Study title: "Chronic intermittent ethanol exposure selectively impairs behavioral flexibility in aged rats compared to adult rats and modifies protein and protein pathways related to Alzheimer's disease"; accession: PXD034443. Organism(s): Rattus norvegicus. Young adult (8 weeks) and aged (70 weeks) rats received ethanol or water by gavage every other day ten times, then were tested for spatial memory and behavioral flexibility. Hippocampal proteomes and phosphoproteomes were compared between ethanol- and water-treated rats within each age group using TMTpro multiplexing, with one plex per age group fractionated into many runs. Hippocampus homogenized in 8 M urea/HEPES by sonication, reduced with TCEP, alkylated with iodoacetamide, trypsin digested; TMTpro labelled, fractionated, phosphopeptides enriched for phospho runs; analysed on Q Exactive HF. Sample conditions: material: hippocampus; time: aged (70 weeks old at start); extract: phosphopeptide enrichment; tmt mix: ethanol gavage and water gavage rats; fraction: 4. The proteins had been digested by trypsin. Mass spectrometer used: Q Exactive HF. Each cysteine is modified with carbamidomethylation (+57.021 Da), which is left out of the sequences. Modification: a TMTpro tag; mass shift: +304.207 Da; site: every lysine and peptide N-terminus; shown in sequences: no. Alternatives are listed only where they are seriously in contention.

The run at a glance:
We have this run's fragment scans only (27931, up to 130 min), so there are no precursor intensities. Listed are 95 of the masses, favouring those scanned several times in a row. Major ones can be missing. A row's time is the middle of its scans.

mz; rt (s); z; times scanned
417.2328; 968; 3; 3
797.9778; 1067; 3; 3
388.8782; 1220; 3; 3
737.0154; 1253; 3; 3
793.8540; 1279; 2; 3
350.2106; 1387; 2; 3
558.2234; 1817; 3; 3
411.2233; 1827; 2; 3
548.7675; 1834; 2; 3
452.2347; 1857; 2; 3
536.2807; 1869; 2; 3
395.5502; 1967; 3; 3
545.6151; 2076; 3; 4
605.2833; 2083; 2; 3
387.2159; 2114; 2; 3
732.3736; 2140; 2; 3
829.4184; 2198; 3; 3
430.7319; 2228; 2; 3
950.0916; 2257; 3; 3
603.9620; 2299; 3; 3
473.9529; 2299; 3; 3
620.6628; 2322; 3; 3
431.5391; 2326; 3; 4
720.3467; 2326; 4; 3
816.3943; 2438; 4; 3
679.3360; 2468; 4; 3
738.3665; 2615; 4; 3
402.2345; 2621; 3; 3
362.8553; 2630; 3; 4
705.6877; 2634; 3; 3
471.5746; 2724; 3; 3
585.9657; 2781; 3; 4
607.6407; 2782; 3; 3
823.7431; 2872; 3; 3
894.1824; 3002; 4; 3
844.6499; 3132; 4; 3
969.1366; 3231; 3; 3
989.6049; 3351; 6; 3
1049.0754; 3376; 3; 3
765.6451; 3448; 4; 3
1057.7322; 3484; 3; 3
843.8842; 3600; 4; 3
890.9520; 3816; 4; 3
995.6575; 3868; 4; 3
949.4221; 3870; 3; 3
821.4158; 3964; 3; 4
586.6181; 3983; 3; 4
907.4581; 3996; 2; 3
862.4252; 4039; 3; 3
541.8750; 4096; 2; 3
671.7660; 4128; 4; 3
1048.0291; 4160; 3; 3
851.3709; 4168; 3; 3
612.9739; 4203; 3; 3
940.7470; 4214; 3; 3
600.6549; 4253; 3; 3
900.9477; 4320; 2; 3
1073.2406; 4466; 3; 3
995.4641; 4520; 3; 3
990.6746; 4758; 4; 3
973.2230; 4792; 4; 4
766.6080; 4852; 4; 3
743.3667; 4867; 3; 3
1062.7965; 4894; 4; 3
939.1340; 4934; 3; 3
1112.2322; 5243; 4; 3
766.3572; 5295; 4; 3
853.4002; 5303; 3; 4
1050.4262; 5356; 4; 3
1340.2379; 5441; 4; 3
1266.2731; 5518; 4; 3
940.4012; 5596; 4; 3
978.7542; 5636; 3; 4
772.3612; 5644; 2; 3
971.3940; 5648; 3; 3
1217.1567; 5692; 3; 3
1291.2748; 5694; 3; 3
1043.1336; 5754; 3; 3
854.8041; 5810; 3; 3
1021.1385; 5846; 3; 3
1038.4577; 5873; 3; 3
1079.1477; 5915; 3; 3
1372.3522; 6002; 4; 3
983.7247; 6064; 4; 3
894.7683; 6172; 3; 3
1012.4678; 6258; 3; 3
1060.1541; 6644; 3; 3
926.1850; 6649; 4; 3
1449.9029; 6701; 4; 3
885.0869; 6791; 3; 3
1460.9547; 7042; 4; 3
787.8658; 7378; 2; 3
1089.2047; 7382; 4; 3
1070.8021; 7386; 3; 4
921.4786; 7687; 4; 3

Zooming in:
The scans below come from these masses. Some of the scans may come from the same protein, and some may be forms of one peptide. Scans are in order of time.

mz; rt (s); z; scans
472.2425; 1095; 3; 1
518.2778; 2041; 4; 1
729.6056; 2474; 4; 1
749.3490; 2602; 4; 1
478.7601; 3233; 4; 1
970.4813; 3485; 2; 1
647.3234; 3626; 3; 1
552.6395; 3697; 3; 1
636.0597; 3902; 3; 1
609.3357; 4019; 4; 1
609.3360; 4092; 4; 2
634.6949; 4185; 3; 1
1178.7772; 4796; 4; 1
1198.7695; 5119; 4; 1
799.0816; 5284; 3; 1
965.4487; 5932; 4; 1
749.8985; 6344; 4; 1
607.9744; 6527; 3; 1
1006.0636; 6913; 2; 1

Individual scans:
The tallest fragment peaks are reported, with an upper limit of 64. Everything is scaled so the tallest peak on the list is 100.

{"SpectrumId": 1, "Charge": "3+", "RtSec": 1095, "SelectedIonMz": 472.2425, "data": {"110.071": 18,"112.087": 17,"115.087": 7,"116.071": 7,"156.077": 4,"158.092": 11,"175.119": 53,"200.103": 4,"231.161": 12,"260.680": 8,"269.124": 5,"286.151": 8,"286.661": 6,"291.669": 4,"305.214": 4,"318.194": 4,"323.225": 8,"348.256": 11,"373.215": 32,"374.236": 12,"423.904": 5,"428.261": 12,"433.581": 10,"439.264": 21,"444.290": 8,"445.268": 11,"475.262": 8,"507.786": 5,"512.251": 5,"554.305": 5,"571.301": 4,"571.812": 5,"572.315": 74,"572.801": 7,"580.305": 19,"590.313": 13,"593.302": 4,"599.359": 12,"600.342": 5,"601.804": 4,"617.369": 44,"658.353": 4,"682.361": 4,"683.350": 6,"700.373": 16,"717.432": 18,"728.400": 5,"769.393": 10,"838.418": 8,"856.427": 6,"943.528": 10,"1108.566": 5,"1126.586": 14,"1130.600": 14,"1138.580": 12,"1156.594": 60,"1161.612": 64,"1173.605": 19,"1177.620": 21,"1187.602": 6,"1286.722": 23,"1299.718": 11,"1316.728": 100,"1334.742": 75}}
Labelled peaks:
ion	m/z
immonium R-NH3	112.087
y1-NH3	158.092
y1	175.119
b1^2	231.161
y2-NH3	286.151
y5^2	286.661
tag ion	305.214
b4-H3PO4^2	373.215
y4	475.262
b7-H3PO4^2	507.786
b6-H2O^2	512.251
y5-H2O	554.305
b8-H3PO4^2	571.812
y5	572.315
b3-H3PO4	617.369
y6-H2O	682.361
y6-NH3	683.350
y6	700.373
y7-H3PO4	769.393
y8-H3PO4	856.427
b6-H3PO4	943.528
Interpretation: RSS[+79.9663]QPTAQR (90%) / RS[+79.9663]SQPTAQR (10%)

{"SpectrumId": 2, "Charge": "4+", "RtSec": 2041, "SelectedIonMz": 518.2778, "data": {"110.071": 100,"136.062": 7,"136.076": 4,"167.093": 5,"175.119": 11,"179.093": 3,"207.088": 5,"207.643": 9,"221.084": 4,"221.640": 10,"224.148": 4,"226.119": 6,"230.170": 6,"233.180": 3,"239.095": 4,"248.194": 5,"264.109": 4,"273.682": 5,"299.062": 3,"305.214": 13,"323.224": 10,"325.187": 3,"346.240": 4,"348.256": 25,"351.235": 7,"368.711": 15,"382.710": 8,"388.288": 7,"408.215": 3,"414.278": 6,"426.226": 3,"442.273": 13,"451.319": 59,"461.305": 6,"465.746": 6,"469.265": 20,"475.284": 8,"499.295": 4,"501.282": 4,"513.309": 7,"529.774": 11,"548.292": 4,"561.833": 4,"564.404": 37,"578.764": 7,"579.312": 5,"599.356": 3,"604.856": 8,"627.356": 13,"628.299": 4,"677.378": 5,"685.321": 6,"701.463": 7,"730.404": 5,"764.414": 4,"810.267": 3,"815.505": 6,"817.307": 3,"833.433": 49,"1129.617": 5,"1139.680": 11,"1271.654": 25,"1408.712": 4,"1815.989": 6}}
Labelled peaks:
ion	m/z
immonium H	110.071
b1^2	221.640
int(PQ)	226.119
tag ion	305.214
int(PQV)	325.187
y3^2	351.235
b5^2	382.710
a1	414.278
b1	442.273
y1	451.319
b7-H3PO4^2	465.746
b2	513.309
b8-H3PO4^2	529.774
y7-NH3^2	561.833
y2	564.404
b8^2	578.764
b9-H3PO4^2	579.312
a4	599.356
y8-H3PO4^2	604.856
b4	627.356
b9^2	628.299
b10^2	685.321
y3	701.463
y11-H3PO4^2	730.404
b5	764.414
y4	815.505
b6-H3PO4	833.433
y7	1139.680
b10-H3PO4	1271.654
b11-H3PO4	1408.712
Interpretation: HAGGHS[+79.9663]PQVNHLK (99%)

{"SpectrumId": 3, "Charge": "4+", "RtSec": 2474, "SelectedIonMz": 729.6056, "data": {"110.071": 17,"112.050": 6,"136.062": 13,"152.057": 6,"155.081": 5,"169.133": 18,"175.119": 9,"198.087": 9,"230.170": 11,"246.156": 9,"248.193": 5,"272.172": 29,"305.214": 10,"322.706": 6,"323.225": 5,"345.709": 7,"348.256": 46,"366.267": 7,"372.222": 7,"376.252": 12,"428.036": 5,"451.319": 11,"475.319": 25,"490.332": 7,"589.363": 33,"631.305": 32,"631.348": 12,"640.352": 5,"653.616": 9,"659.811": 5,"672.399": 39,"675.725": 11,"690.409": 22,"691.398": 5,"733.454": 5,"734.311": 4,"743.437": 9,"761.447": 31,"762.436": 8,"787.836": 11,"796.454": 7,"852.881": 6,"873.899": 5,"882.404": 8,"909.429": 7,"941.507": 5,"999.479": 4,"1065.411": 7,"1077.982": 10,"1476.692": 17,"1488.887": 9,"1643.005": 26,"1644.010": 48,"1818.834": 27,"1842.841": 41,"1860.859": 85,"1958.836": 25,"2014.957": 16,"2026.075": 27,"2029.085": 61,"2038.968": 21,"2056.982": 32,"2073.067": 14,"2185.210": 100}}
Labelled peaks:
ion	m/z
immonium H	110.071
int(PG)	155.081
y1	175.119
y2	272.172
tag ion	305.214
a1	348.256
b1	376.252
b2	475.319
b3	589.363
y5-H3PO4	640.352
y16^3	653.616
b4-H2O	672.399
b4	690.409
a5	733.454
b5-H2O	743.437
b5	761.447
y12^2	787.836
y6-H3PO4	796.454
y15-H3PO4^2	882.404
y18^2	1077.982
y12-H3PO4	1476.692
y16-H3PO4	1860.859
y16	1958.836
y18-H3PO4	2056.982
Interpretation: AVNTAPVPGQ[+0.9840]TPHDESDRRT[+79.9663]EPR (90%)

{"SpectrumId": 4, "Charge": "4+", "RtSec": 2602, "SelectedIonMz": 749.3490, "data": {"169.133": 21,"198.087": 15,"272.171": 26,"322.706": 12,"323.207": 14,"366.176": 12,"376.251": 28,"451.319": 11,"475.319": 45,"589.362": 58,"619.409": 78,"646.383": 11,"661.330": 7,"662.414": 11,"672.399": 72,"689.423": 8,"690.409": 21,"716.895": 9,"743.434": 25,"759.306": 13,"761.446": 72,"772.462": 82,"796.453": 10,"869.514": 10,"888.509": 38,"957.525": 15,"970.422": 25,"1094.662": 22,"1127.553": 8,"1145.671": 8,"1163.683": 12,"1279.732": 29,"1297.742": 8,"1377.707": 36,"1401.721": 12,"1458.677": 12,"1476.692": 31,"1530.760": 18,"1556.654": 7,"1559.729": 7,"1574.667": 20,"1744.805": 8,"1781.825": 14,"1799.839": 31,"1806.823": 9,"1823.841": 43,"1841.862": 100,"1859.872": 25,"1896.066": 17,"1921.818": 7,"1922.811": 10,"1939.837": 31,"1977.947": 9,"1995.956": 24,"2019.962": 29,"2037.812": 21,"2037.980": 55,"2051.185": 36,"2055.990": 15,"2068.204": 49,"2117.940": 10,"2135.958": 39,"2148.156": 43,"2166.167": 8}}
Labelled peaks:
ion	m/z
y2	272.171
b1	376.251
b2	475.319
b3	589.362
a4	662.414
b4-H2O	672.399
b4	690.409
b5-H2O	743.434
b5	761.446
y6-H3PO4	796.453
y16-H3PO4^2	970.422
y9-H3PO4	1127.553
y12-H3PO4	1476.692
y12-H2O	1556.654
y12	1574.667
y16-H3PO4	1939.837
y16	2037.812
y18-H3PO4	2135.958
Interpretation: AVNTAPVPGQT[+79.9663]PHDESDRRT[+79.9663]EPR (45%) / AVNTAPVPGQT[+79.9663]PHDES[+79.9663]DRRTEPR (45%)

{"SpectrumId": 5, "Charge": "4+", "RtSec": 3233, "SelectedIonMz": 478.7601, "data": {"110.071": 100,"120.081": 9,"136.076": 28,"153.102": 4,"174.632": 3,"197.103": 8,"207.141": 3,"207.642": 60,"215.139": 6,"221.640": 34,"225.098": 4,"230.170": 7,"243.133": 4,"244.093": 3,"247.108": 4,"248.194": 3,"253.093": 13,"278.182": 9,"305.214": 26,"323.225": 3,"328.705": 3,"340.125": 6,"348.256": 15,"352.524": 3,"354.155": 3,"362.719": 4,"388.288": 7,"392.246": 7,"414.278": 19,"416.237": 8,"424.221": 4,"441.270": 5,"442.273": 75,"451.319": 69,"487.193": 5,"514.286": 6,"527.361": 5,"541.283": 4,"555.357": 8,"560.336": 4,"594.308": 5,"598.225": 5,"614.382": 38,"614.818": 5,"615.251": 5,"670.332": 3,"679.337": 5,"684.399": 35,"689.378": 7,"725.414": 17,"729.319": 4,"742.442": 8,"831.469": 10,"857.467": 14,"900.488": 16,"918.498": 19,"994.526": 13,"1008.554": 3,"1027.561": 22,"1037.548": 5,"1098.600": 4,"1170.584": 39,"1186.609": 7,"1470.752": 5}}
Labelled peaks:
ion	m/z
immonium H	110.071
immonium F	120.081
immonium Y	136.076
int(SH-CO)	197.103
int(LE-CO)	215.139
b1^2	221.640
int(SH)	225.098
int(LE)	243.133
int(DQ)	244.093
int(HD)	253.093
b2^2	278.182
tag ion	305.214
int(SHD)	340.125
b6^3	352.524
a1	414.278
b4^2	416.237
b1	442.273
y1	451.319
int(FSHD)	487.193
a2	527.361
y6^2	541.283
b2	555.357
y2	614.382
y7^2	614.818
y8-H2O^2	670.332
y8^2	679.337
b3	684.399
y3-NH3	725.414
y3	742.442
b4	831.469
y4	857.467
b5-H2O	900.488
b5	918.498
y5	994.526
b6-H2O	1037.548
b7	1170.584
y9	1470.752
Interpretation: HLEFSHDQYK (99%)

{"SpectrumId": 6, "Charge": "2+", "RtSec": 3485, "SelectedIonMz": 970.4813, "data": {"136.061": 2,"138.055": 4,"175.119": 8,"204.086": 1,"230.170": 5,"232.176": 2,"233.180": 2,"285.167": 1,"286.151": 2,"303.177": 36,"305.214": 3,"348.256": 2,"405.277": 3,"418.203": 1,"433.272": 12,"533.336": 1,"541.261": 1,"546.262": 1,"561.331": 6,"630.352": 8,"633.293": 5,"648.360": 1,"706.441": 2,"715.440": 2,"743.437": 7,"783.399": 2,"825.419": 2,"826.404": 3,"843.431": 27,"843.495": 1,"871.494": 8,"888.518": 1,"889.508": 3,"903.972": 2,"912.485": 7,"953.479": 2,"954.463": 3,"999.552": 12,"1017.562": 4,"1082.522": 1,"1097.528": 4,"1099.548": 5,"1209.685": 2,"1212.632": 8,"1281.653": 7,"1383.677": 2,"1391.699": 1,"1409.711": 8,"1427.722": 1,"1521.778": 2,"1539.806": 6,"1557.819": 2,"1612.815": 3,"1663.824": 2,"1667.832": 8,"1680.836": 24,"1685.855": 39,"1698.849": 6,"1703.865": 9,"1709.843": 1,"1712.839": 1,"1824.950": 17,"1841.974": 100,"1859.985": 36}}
Labelled peaks:
ion	m/z
y1	175.119
y2-H2O	285.167
y2-NH3	286.151
y2	303.177
tag ion	305.214
a1	405.277
y3	418.203
b1	433.272
a2	533.336
y4	546.262
b2	561.331
b3-H2O	630.352
b3	648.360
b4-H2O	743.437
y7-H3PO4	825.419
b5-H2O	871.494
b5	889.508
y8-H3PO4	953.479
b6-H2O	999.552
b6	1017.562
b8-H2O	1209.685
y11-H3PO4	1281.653
y12-H3PO4	1409.711
b11-H3PO4	1539.806
Interpretation: QQSLQQPLS[+79.9663]QN[+0.9840]QR (90%)

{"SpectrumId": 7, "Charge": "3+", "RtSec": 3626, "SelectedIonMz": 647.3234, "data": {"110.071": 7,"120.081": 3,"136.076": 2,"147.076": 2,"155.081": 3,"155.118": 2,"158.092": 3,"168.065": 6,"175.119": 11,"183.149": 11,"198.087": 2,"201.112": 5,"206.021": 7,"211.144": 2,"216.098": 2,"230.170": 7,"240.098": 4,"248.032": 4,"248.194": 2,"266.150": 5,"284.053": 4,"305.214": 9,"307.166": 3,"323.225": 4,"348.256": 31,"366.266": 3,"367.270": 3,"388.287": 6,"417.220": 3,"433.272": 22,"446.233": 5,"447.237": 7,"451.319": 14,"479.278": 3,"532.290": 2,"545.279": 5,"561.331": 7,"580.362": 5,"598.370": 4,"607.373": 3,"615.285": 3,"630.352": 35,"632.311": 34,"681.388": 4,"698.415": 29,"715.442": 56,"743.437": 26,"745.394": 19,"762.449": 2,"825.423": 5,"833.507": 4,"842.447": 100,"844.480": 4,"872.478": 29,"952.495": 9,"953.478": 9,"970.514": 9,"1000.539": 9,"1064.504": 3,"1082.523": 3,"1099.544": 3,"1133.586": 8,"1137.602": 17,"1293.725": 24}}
The same neutral mass as scan 6, in a different charge state, but 2 min later. A modification may sit on another residue here, which would move the fragments between the two sites. The peaks in common include scan 6's b1, b2 and y1.
Labelled peaks:
ion	m/z
y1-NH3	158.092
y1	175.119
int(PL-CO)	183.149
int(SQ-H2O)	198.087
int(PL)	211.144
int(SQ)	216.098
tag ion	305.214
y3	417.220
b1	433.272
y4	545.279
b2	561.331
y5-NH3	615.285
b3-H3PO4	630.352
y5	632.311
b4-H3PO4	743.437
y6	745.394
y7-NH3	825.423
y7	842.447
b5-H3PO4	872.478
y8-H2O	952.495
y8-NH3	953.478
y8	970.514
b6-H3PO4	1000.539
y9-NH3	1082.523
y9	1099.544
Interpretation: QQS[+79.9663]LQ[+0.9840]QPLSQNQR (90%)

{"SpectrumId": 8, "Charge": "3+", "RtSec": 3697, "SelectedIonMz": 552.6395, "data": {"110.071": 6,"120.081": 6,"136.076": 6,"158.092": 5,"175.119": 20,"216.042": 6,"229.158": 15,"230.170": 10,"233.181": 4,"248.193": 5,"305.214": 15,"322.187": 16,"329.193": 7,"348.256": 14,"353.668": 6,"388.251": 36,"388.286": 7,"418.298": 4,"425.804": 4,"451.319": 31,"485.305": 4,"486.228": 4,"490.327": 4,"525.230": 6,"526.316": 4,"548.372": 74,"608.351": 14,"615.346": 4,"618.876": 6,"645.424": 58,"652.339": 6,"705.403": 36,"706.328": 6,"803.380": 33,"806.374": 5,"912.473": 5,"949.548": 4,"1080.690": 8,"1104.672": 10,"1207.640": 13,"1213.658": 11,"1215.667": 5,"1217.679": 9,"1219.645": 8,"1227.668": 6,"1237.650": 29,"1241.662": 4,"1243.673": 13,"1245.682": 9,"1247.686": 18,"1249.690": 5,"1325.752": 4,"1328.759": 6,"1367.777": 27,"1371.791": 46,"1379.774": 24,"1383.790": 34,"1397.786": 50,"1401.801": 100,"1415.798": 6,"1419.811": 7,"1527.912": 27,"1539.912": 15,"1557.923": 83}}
Labelled peaks:
ion	m/z
immonium F	120.081
y1-NH3	158.092
y1	175.119
tag ion	305.214
y2	322.187
b1	418.298
b2^2	425.804
b3^2	490.327
b6-H3PO4^2	618.876
b4	1080.690
Interpretation: LKETSS[+79.9663]FR (50%) / LKETS[+79.9663]SFR (35%)

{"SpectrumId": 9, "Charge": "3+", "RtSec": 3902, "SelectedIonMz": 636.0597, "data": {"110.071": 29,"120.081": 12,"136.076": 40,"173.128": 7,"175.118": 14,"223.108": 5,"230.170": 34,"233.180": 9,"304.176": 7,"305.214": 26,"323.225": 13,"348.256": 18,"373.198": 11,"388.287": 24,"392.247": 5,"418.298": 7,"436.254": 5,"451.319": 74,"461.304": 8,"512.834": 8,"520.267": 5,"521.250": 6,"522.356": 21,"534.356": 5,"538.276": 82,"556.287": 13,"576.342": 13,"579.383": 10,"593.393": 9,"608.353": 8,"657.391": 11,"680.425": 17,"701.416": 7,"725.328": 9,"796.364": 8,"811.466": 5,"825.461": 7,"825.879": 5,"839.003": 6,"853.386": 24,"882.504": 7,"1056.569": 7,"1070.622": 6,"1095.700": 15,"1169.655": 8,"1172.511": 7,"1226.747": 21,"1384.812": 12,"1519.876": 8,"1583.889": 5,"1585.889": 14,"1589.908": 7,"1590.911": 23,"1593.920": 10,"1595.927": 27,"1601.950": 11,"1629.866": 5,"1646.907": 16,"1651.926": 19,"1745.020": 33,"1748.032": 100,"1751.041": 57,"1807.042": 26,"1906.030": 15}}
Labelled peaks:
ion	m/z
tag ion	305.214
y1	451.319
b4^2	512.834
y2	522.356
y3	593.393
b7^2	657.391
y4	680.425
y5	811.466
y6	882.504
y8	1056.569
b5	1095.700
y9	1169.655
b6	1226.747
b8	1384.812
Interpretation: KLSSAMSAAK (99%)

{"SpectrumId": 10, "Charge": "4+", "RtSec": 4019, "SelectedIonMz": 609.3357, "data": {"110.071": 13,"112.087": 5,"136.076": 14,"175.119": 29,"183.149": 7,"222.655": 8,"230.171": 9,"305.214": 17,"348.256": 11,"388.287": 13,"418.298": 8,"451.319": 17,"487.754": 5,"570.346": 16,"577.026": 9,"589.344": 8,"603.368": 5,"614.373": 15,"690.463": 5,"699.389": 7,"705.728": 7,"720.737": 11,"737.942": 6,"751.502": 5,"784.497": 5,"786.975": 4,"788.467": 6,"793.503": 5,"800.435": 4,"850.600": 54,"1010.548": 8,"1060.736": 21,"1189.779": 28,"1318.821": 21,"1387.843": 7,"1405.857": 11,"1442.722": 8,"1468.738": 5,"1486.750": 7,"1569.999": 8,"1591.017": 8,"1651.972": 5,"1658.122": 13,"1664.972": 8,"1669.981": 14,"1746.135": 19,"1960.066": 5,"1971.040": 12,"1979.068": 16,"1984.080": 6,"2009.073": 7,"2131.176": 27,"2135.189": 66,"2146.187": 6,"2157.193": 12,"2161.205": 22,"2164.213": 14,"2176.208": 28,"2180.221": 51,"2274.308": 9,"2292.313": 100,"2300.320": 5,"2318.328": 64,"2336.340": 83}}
Labelled peaks:
ion	m/z
immonium R-NH3	112.087
y1	175.119
y3^2	222.655
tag ion	305.214
b1	418.298
y5-H3PO4	614.373
b8-H2O^2	737.942
b9-H2O^2	788.467
b2	850.600
b4	1060.736
b5	1189.779
b6	1318.821
b7-H2O	1387.843
b7	1405.857
y13-H3PO4	1486.750
Interpretation: LKPLEESSTETS[+79.9663]LRR (60%) / LKPLEESSTET[+79.9663]SLRR (15%) / LKPLEESS[+79.9663]TETSLRR (15%)

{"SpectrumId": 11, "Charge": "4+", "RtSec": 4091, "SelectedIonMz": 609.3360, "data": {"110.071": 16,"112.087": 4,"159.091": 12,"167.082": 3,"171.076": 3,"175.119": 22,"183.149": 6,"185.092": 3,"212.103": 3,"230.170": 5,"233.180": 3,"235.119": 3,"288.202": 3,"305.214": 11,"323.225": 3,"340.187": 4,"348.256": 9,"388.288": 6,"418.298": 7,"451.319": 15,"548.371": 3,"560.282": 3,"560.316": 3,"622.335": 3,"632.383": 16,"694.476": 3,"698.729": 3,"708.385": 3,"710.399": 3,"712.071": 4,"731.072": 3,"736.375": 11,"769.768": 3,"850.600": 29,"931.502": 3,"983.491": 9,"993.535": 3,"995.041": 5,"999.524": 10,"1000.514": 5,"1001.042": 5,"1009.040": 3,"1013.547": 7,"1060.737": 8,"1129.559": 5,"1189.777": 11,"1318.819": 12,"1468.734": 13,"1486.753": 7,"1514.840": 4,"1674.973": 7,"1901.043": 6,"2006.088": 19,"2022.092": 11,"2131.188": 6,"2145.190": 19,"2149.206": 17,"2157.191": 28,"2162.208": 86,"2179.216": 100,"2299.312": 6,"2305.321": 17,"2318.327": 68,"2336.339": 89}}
Labelled peaks:
ion	m/z
immonium R-NH3	112.087
y1	175.119
tag ion	305.214
int(PLE)	340.187
b1	418.298
y5	632.383
b2	850.600
y8-H3PO4	931.502
b4	1060.737
b5	1189.777
b6	1318.819
y13-H3PO4	1486.753
Interpretation: LKPLEESS[+79.9663]TETSLRR (50%) / LKPLEESST[+79.9663]ETSLRR (25%) / LKPLEES[+79.9663]STETSLRR (20%)

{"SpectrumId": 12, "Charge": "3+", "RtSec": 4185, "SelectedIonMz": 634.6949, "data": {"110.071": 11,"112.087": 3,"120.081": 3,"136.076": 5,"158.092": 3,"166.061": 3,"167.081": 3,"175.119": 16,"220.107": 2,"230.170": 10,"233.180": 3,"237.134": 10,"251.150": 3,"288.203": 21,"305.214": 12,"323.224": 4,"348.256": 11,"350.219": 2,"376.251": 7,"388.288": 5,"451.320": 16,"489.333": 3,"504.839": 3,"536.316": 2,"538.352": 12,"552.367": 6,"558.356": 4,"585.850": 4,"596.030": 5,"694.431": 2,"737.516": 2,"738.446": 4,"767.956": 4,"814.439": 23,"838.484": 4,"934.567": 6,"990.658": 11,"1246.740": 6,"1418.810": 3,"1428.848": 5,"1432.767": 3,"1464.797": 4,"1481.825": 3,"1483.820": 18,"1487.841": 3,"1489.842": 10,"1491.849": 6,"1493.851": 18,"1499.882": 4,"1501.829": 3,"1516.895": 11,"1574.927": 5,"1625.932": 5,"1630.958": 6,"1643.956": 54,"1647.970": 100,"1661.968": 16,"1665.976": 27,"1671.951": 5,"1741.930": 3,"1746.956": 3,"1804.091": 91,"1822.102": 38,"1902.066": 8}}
Labelled peaks:
ion	m/z
immonium R-NH3	112.087
y1-NH3	158.092
y1	175.119
y2	288.203
tag ion	305.214
a1	348.256
b1	376.251
b2	489.333
b3-H3PO4	558.356
b9-H3PO4^2	694.431
y8	814.439
b4-H3PO4	990.658
y9	1246.740
y11-H3PO4	1428.848
b10-H3PO4	1516.895
precursor	1902.066
Interpretation: ALS[+79.9663]KPGTAAELR (99%)

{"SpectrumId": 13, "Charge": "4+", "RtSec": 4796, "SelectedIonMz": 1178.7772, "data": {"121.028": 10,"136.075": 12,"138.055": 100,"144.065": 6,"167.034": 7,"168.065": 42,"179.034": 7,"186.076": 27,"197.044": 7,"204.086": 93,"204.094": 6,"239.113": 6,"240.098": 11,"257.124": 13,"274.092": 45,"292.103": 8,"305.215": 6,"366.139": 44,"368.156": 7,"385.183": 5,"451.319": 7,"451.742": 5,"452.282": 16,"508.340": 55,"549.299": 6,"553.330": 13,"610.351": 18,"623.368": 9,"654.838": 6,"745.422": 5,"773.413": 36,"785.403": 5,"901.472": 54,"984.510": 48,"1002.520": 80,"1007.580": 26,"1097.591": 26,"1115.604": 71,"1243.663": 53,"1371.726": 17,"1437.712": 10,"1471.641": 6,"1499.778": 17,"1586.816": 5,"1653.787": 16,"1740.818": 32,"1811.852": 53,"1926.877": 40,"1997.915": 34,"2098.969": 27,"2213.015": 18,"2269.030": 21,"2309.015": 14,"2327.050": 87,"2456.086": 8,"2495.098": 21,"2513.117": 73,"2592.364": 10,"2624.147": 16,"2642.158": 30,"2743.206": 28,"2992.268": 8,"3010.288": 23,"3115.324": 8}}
Labelled peaks:
ion	m/z
immonium Y	136.075
int(QQ)	257.124
tag ion	305.215
int(QQQ)	385.183
y1	451.319
b1	452.282
y2	508.340
b2	553.330
b3	610.351
y3	623.368
y9^2	654.838
a4	745.422
b4	773.413
b5	901.472
b6-H2O	984.510
b6	1002.520
y6	1007.580
b7-H2O	1097.591
b7	1115.604
b8	1243.663
b9	1371.726
y10	1437.712
b10	1499.778
b11	1586.816
y12	1653.787
y13	1740.818
y14	1811.852
y15	1926.877
y16	1997.915
y17	2098.969
y18	2213.015
y20	2327.050
y21	2456.086
y22-H2O	2495.098
y22	2513.117
y23-H2O	2624.147
y23	2642.158
y24	2743.206
y28-H3PO4	3115.324
Interpretation: FTGYQTIQQQSSS[+79.9663]ETEGEGGNTADASSEEEGDRVEDGK (40%) / FTGYQTIQQQSS[+79.9663]SETEGEGGNTADASSEEEGDRVEDGK (30%) / FTGYQTIQQQSSSET[+79.9663]EGEGGNTADASSEEEGDRVEDGK (10%) / FTGYQTIQQQSSSETEGEGGNT[+79.9663]ADASSEEEGDRVEDGK (10%)

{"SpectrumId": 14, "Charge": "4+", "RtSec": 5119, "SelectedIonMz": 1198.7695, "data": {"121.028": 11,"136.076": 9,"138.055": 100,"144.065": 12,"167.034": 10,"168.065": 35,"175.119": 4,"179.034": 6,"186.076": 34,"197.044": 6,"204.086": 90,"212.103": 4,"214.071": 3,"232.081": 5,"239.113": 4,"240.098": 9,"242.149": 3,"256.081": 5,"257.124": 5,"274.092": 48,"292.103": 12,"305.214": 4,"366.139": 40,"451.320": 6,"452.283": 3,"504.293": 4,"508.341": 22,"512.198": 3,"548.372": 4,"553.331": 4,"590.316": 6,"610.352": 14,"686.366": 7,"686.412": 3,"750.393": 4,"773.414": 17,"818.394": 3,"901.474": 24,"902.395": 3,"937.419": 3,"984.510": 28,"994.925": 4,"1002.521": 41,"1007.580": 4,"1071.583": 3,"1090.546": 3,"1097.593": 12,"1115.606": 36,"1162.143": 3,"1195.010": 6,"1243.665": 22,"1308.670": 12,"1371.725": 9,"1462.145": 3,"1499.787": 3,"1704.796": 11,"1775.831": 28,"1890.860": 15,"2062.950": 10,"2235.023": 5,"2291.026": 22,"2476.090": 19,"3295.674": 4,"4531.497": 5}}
Labelled peaks:
ion	m/z
immonium Y	136.076
tag ion	305.214
y1	451.320
b1	452.283
y6^2	504.293
y2	508.341
b2	553.331
y8^2	590.316
b3	610.352
b4	773.414
y12-H3PO4^2	818.394
b5	901.474
b6-H2O	984.510
y15-H3PO4^2	994.925
b6	1002.521
y6	1007.580
b7-H2O	1097.593
b7	1115.606
y20-H3PO4^2	1195.010
b8	1243.665
y9	1308.670
b9	1371.725
b10	1499.787
Interpretation: FTGYQTIQQQSSSETEGEGGNTADAS[+79.9663]S[+79.9663]EEEGDRVEDGK (98%)

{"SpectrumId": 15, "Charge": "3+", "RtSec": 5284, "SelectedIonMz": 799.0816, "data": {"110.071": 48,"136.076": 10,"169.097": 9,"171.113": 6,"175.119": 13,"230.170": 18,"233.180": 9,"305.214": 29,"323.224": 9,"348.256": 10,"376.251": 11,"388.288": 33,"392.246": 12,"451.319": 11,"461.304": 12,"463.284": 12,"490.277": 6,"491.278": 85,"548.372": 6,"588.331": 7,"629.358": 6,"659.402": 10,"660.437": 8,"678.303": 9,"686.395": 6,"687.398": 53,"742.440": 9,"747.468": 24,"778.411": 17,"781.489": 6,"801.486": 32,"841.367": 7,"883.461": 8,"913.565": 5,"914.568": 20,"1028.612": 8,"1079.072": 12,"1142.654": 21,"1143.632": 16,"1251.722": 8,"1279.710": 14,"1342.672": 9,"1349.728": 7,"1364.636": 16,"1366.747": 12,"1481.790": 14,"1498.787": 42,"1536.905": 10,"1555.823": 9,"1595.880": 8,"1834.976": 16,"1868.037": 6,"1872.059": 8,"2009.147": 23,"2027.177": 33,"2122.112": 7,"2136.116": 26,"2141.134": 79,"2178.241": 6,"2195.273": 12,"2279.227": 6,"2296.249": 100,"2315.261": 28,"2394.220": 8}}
Labelled peaks:
ion	m/z
y1	175.119
tag ion	305.214
b1	392.246
b2	463.284
b4-H3PO4	629.358
b5-H3PO4	742.440
y10^2	778.411
b8-NH3	1481.790
y10	1555.823
y13-H3PO4	1834.976
Interpretation: SAPS[+79.9663]IPKENFSCLTR (90%)

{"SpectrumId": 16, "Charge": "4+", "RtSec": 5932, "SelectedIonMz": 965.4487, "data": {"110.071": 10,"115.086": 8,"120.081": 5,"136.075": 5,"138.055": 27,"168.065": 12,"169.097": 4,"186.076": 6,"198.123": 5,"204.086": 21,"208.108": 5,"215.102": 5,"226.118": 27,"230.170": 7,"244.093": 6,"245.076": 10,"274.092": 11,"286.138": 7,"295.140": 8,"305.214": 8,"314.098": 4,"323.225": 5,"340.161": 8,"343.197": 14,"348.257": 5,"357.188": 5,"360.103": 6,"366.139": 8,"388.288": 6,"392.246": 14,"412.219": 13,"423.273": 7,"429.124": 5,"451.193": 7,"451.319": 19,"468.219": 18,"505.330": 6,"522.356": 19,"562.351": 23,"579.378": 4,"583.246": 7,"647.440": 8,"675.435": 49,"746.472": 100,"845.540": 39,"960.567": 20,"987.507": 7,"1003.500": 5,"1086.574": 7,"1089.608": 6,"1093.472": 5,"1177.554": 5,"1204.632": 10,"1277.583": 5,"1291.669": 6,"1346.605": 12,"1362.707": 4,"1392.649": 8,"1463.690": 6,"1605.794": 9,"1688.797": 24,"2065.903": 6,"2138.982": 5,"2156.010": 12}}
Labelled peaks:
ion	m/z
immonium H	110.071
int(PQ-CO)	198.123
int(VD)	215.102
int(PQ)	226.118
int(QD)	244.093
int(DE)	245.076
int(AVD)	286.138
tag ion	305.214
int(PQN)	340.161
y3	343.197
int(DED)	360.103
b1	392.246
y4-H3PO4	412.219
y8-NH3^2	451.193
int(PQNQ)	468.219
b2	505.330
b3	562.351
a4	647.440
b4	675.435
b5	746.472
b6	845.540
b7	960.567
b8	1089.608
y11-H3PO4	1177.554
b9	1204.632
b10	1291.669
b11	1362.707
y13-H3PO4	1392.649
y14-H3PO4	1463.690
b13	1605.794
y16-H3PO4	1688.797
y20-H3PO4	2156.010
Interpretation: SLGLAVDEDSAQDPQNQPQASQDQNSHALS[+79.9663]PQV (95%)

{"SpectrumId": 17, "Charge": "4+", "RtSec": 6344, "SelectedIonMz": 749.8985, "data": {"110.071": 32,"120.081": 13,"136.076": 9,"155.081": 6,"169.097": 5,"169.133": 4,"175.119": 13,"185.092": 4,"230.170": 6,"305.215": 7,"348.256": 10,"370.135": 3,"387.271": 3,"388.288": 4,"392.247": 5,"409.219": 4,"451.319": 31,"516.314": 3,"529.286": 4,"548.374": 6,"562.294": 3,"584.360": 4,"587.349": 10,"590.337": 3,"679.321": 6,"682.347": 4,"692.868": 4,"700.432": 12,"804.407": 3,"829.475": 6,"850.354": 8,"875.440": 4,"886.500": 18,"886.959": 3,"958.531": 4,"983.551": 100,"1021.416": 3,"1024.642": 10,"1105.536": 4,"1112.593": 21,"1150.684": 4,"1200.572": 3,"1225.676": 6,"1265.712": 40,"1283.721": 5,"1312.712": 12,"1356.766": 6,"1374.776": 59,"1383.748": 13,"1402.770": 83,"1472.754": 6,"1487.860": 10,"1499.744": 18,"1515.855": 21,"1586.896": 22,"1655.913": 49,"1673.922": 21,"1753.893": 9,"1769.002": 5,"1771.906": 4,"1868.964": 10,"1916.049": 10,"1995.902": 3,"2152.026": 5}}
Labelled peaks:
ion	m/z
immonium H	110.071
int(PG)	155.081
y1	175.119
tag ion	305.215
y3	387.271
int(HLAS)	409.219
y4	516.314
b9^3	562.294
y5	587.349
b6^2	682.347
y6	700.432
y7	829.475
y8	886.500
b12-H3PO4^2	958.531
y9	983.551
b3	1024.642
y10	1112.593
b5-H3PO4	1150.684
y11	1225.676
b6-H3PO4	1265.712
y12	1312.712
y13	1383.748
b7-H3PO4	1402.770
b8-H3PO4	1515.855
b9-H3PO4	1586.896
b10-H3PO4	1673.922
b10-H2O	1753.893
b10	1771.906
b12-H3PO4	1916.049
Interpretation: TWKGS[+79.9663]DHLASLEPGELAELVR (85%) / T[+79.9663]WKGSDHLASLEPGELAELVR (10%)

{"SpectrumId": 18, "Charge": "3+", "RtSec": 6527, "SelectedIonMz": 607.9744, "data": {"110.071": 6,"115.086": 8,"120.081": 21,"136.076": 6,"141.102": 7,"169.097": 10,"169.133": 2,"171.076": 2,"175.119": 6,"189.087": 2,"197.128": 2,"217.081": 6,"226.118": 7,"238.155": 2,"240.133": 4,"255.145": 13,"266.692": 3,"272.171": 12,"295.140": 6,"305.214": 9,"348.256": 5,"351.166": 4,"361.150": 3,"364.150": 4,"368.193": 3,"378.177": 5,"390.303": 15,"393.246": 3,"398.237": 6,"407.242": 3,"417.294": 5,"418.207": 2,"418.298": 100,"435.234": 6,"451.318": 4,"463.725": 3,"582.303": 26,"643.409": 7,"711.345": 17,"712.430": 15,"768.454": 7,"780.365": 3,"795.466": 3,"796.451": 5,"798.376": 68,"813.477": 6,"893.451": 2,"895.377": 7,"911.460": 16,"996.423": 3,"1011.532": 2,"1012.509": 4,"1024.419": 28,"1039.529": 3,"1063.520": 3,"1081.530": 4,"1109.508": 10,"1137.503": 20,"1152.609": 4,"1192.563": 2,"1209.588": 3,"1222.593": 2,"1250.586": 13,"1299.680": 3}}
Labelled peaks:
ion	m/z
immonium F	120.081
immonium Y	136.076
y1	175.119
int(SE-CO)	189.087
int(SE)	217.081
int(PQ)	226.118
y2-NH3	255.145
y2	272.171
tag ion	305.214
int(SEF)	364.150
a1	390.303
y3-NH3	418.207
b1	418.298
y3	435.234
y4	582.303
b3	643.409
y5	711.345
b4-H3PO4	712.430
y6-H2O	780.365
y6	798.376
b5-H3PO4	813.477
b5-H2O	893.451
b5	911.460
y8	1012.509
y9-H3PO4	1081.530
y10-H3PO4	1209.588
b8-H2O	1222.593
Interpretation: IPQS[+79.9663]TLSEFYPR (98%)

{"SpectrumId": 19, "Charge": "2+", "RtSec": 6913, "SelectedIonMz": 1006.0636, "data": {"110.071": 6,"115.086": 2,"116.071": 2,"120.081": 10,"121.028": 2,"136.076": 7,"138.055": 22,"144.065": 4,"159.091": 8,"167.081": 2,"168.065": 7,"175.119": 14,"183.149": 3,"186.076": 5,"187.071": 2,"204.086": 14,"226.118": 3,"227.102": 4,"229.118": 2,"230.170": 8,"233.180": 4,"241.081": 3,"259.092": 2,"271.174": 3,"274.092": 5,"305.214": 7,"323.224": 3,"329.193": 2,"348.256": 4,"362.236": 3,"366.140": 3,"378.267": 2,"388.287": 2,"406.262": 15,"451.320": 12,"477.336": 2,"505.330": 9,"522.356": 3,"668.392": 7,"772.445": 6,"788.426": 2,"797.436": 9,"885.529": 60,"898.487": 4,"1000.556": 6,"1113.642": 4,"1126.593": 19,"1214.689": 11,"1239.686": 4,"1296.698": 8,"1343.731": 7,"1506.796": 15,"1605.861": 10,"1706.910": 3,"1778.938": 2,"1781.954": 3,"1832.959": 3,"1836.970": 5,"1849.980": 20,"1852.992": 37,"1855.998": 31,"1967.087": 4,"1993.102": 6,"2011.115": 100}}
Labelled peaks:
ion	m/z
immonium Y	136.076
immonium W	159.091
y1	175.119
y2-NH3	271.174
tag ion	305.214
a1	378.267
b1	406.262
a2	477.336
b2	505.330
b3	668.392
y6	772.445
b4	797.436
y7	885.529
b5	898.487
y8	1000.556
y9	1113.642
b7	1126.593
y10	1214.689
b8	1239.686
b9	1296.698
y11	1343.731
y12	1506.796
y13	1605.861
precursor	2011.115
Interpretation: TVYETLDIGWQLLR (99%)

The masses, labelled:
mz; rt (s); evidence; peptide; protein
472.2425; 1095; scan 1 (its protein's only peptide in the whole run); RSS[+79.9663]QPTAQR (site uncertain); Elp6 (rests on one peptide)
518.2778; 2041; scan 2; HAGGHS[+79.9663]PQVNHLK; Zfp592
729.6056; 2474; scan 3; AVNTAPVPGQ[+0.9840]TPHDESDRRT[+79.9663]EPR; Syt7 (or a close relative)
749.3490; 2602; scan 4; AVNTAPVPGQT[+79.9663]PHDESDRRT[+79.9663]EPR (site uncertain); Syt7 (or a close relative)
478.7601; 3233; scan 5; HLEFSHDQYK; Nans
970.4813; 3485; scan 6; QQSLQQPLS[+79.9663]QN[+0.9840]QR; Syt7 (or a close relative)
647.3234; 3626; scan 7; QQS[+79.9663]LQ[+0.9840]QPLSQNQR; Syt7 (or a close relative)
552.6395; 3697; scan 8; LKETSS[+79.9663]FR (site uncertain); Macf1
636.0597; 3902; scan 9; KLSSAMSAAK; Mdh1
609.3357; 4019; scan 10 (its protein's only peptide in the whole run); LKPLEESSTETS[+79.9663]LRR (site uncertain); Slc7a4 (rests on one peptide)
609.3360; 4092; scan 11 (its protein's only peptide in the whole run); LKPLEESS[+79.9663]TETSLRR (site uncertain); Slc7a4 (rests on one peptide)
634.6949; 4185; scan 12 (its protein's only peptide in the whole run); ALS[+79.9663]KPGTAAELR; Dock9 (rests on one peptide)
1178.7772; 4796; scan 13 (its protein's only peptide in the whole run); FTGYQTIQQQSSS[+79.9663]ETEGEGGNTADASSEEEGDRVEDGK (site uncertain); Hdgfl3 (rests on one peptide)
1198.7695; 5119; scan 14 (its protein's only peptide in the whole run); FTGYQTIQQQSSSETEGEGGNTADAS[+79.9663]S[+79.9663]EEEGDRVEDGK; Hdgfl3 (rests on one peptide)
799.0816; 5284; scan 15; SAPS[+79.9663]IPKENFSCLTR; Mdh1
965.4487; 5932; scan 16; SLGLAVDEDSAQDPQNQPQASQDQNSHALS[+79.9663]PQV; Zfp592
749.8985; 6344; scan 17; TWKGS[+79.9663]DHLASLEPGELAELVR (site uncertain); Nans
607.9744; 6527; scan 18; IPQS[+79.9663]TLSEFYPR; Atp6v1b2
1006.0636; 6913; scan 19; TVYETLDIGWQLLR; Atp6v1b2

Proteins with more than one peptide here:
- Scans 2 and 16: 2 peptides of Zinc finger protein 592 (Predicted) (Zfp592, A6JCE7). These scans cover residues 1082-1094 and 1230-1262 of its 1262 residues.
- Scans 3, 4, 6 and 7: 2 peptides of Isoform 2 of Synaptotagmin-7 (Syt7, Q62747-2). These scans cover residues 225-237 and 363-385 of its 687 residues. Each could also come from a close relative.
- Scans 5 and 17: 2 peptides of N-acetylneuraminate-9-phosphate synthase (Nans, A0A8I6GKW3). These scans cover residues 87-96 and 244-264 of its 363 residues.
- Scans 9 and 15: 2 peptides of Malate dehydrogenase, cytoplasmic (Mdh1, O88989). These scans cover residues 143-157 and 239-248 of its 334 residues.
- Scans 18 and 19: 2 peptides of V-type proton ATPase subunit B, brain isoform (Atp6v1b2, P62815). These scans cover residues 472-485 and 495-506 of its 511 residues.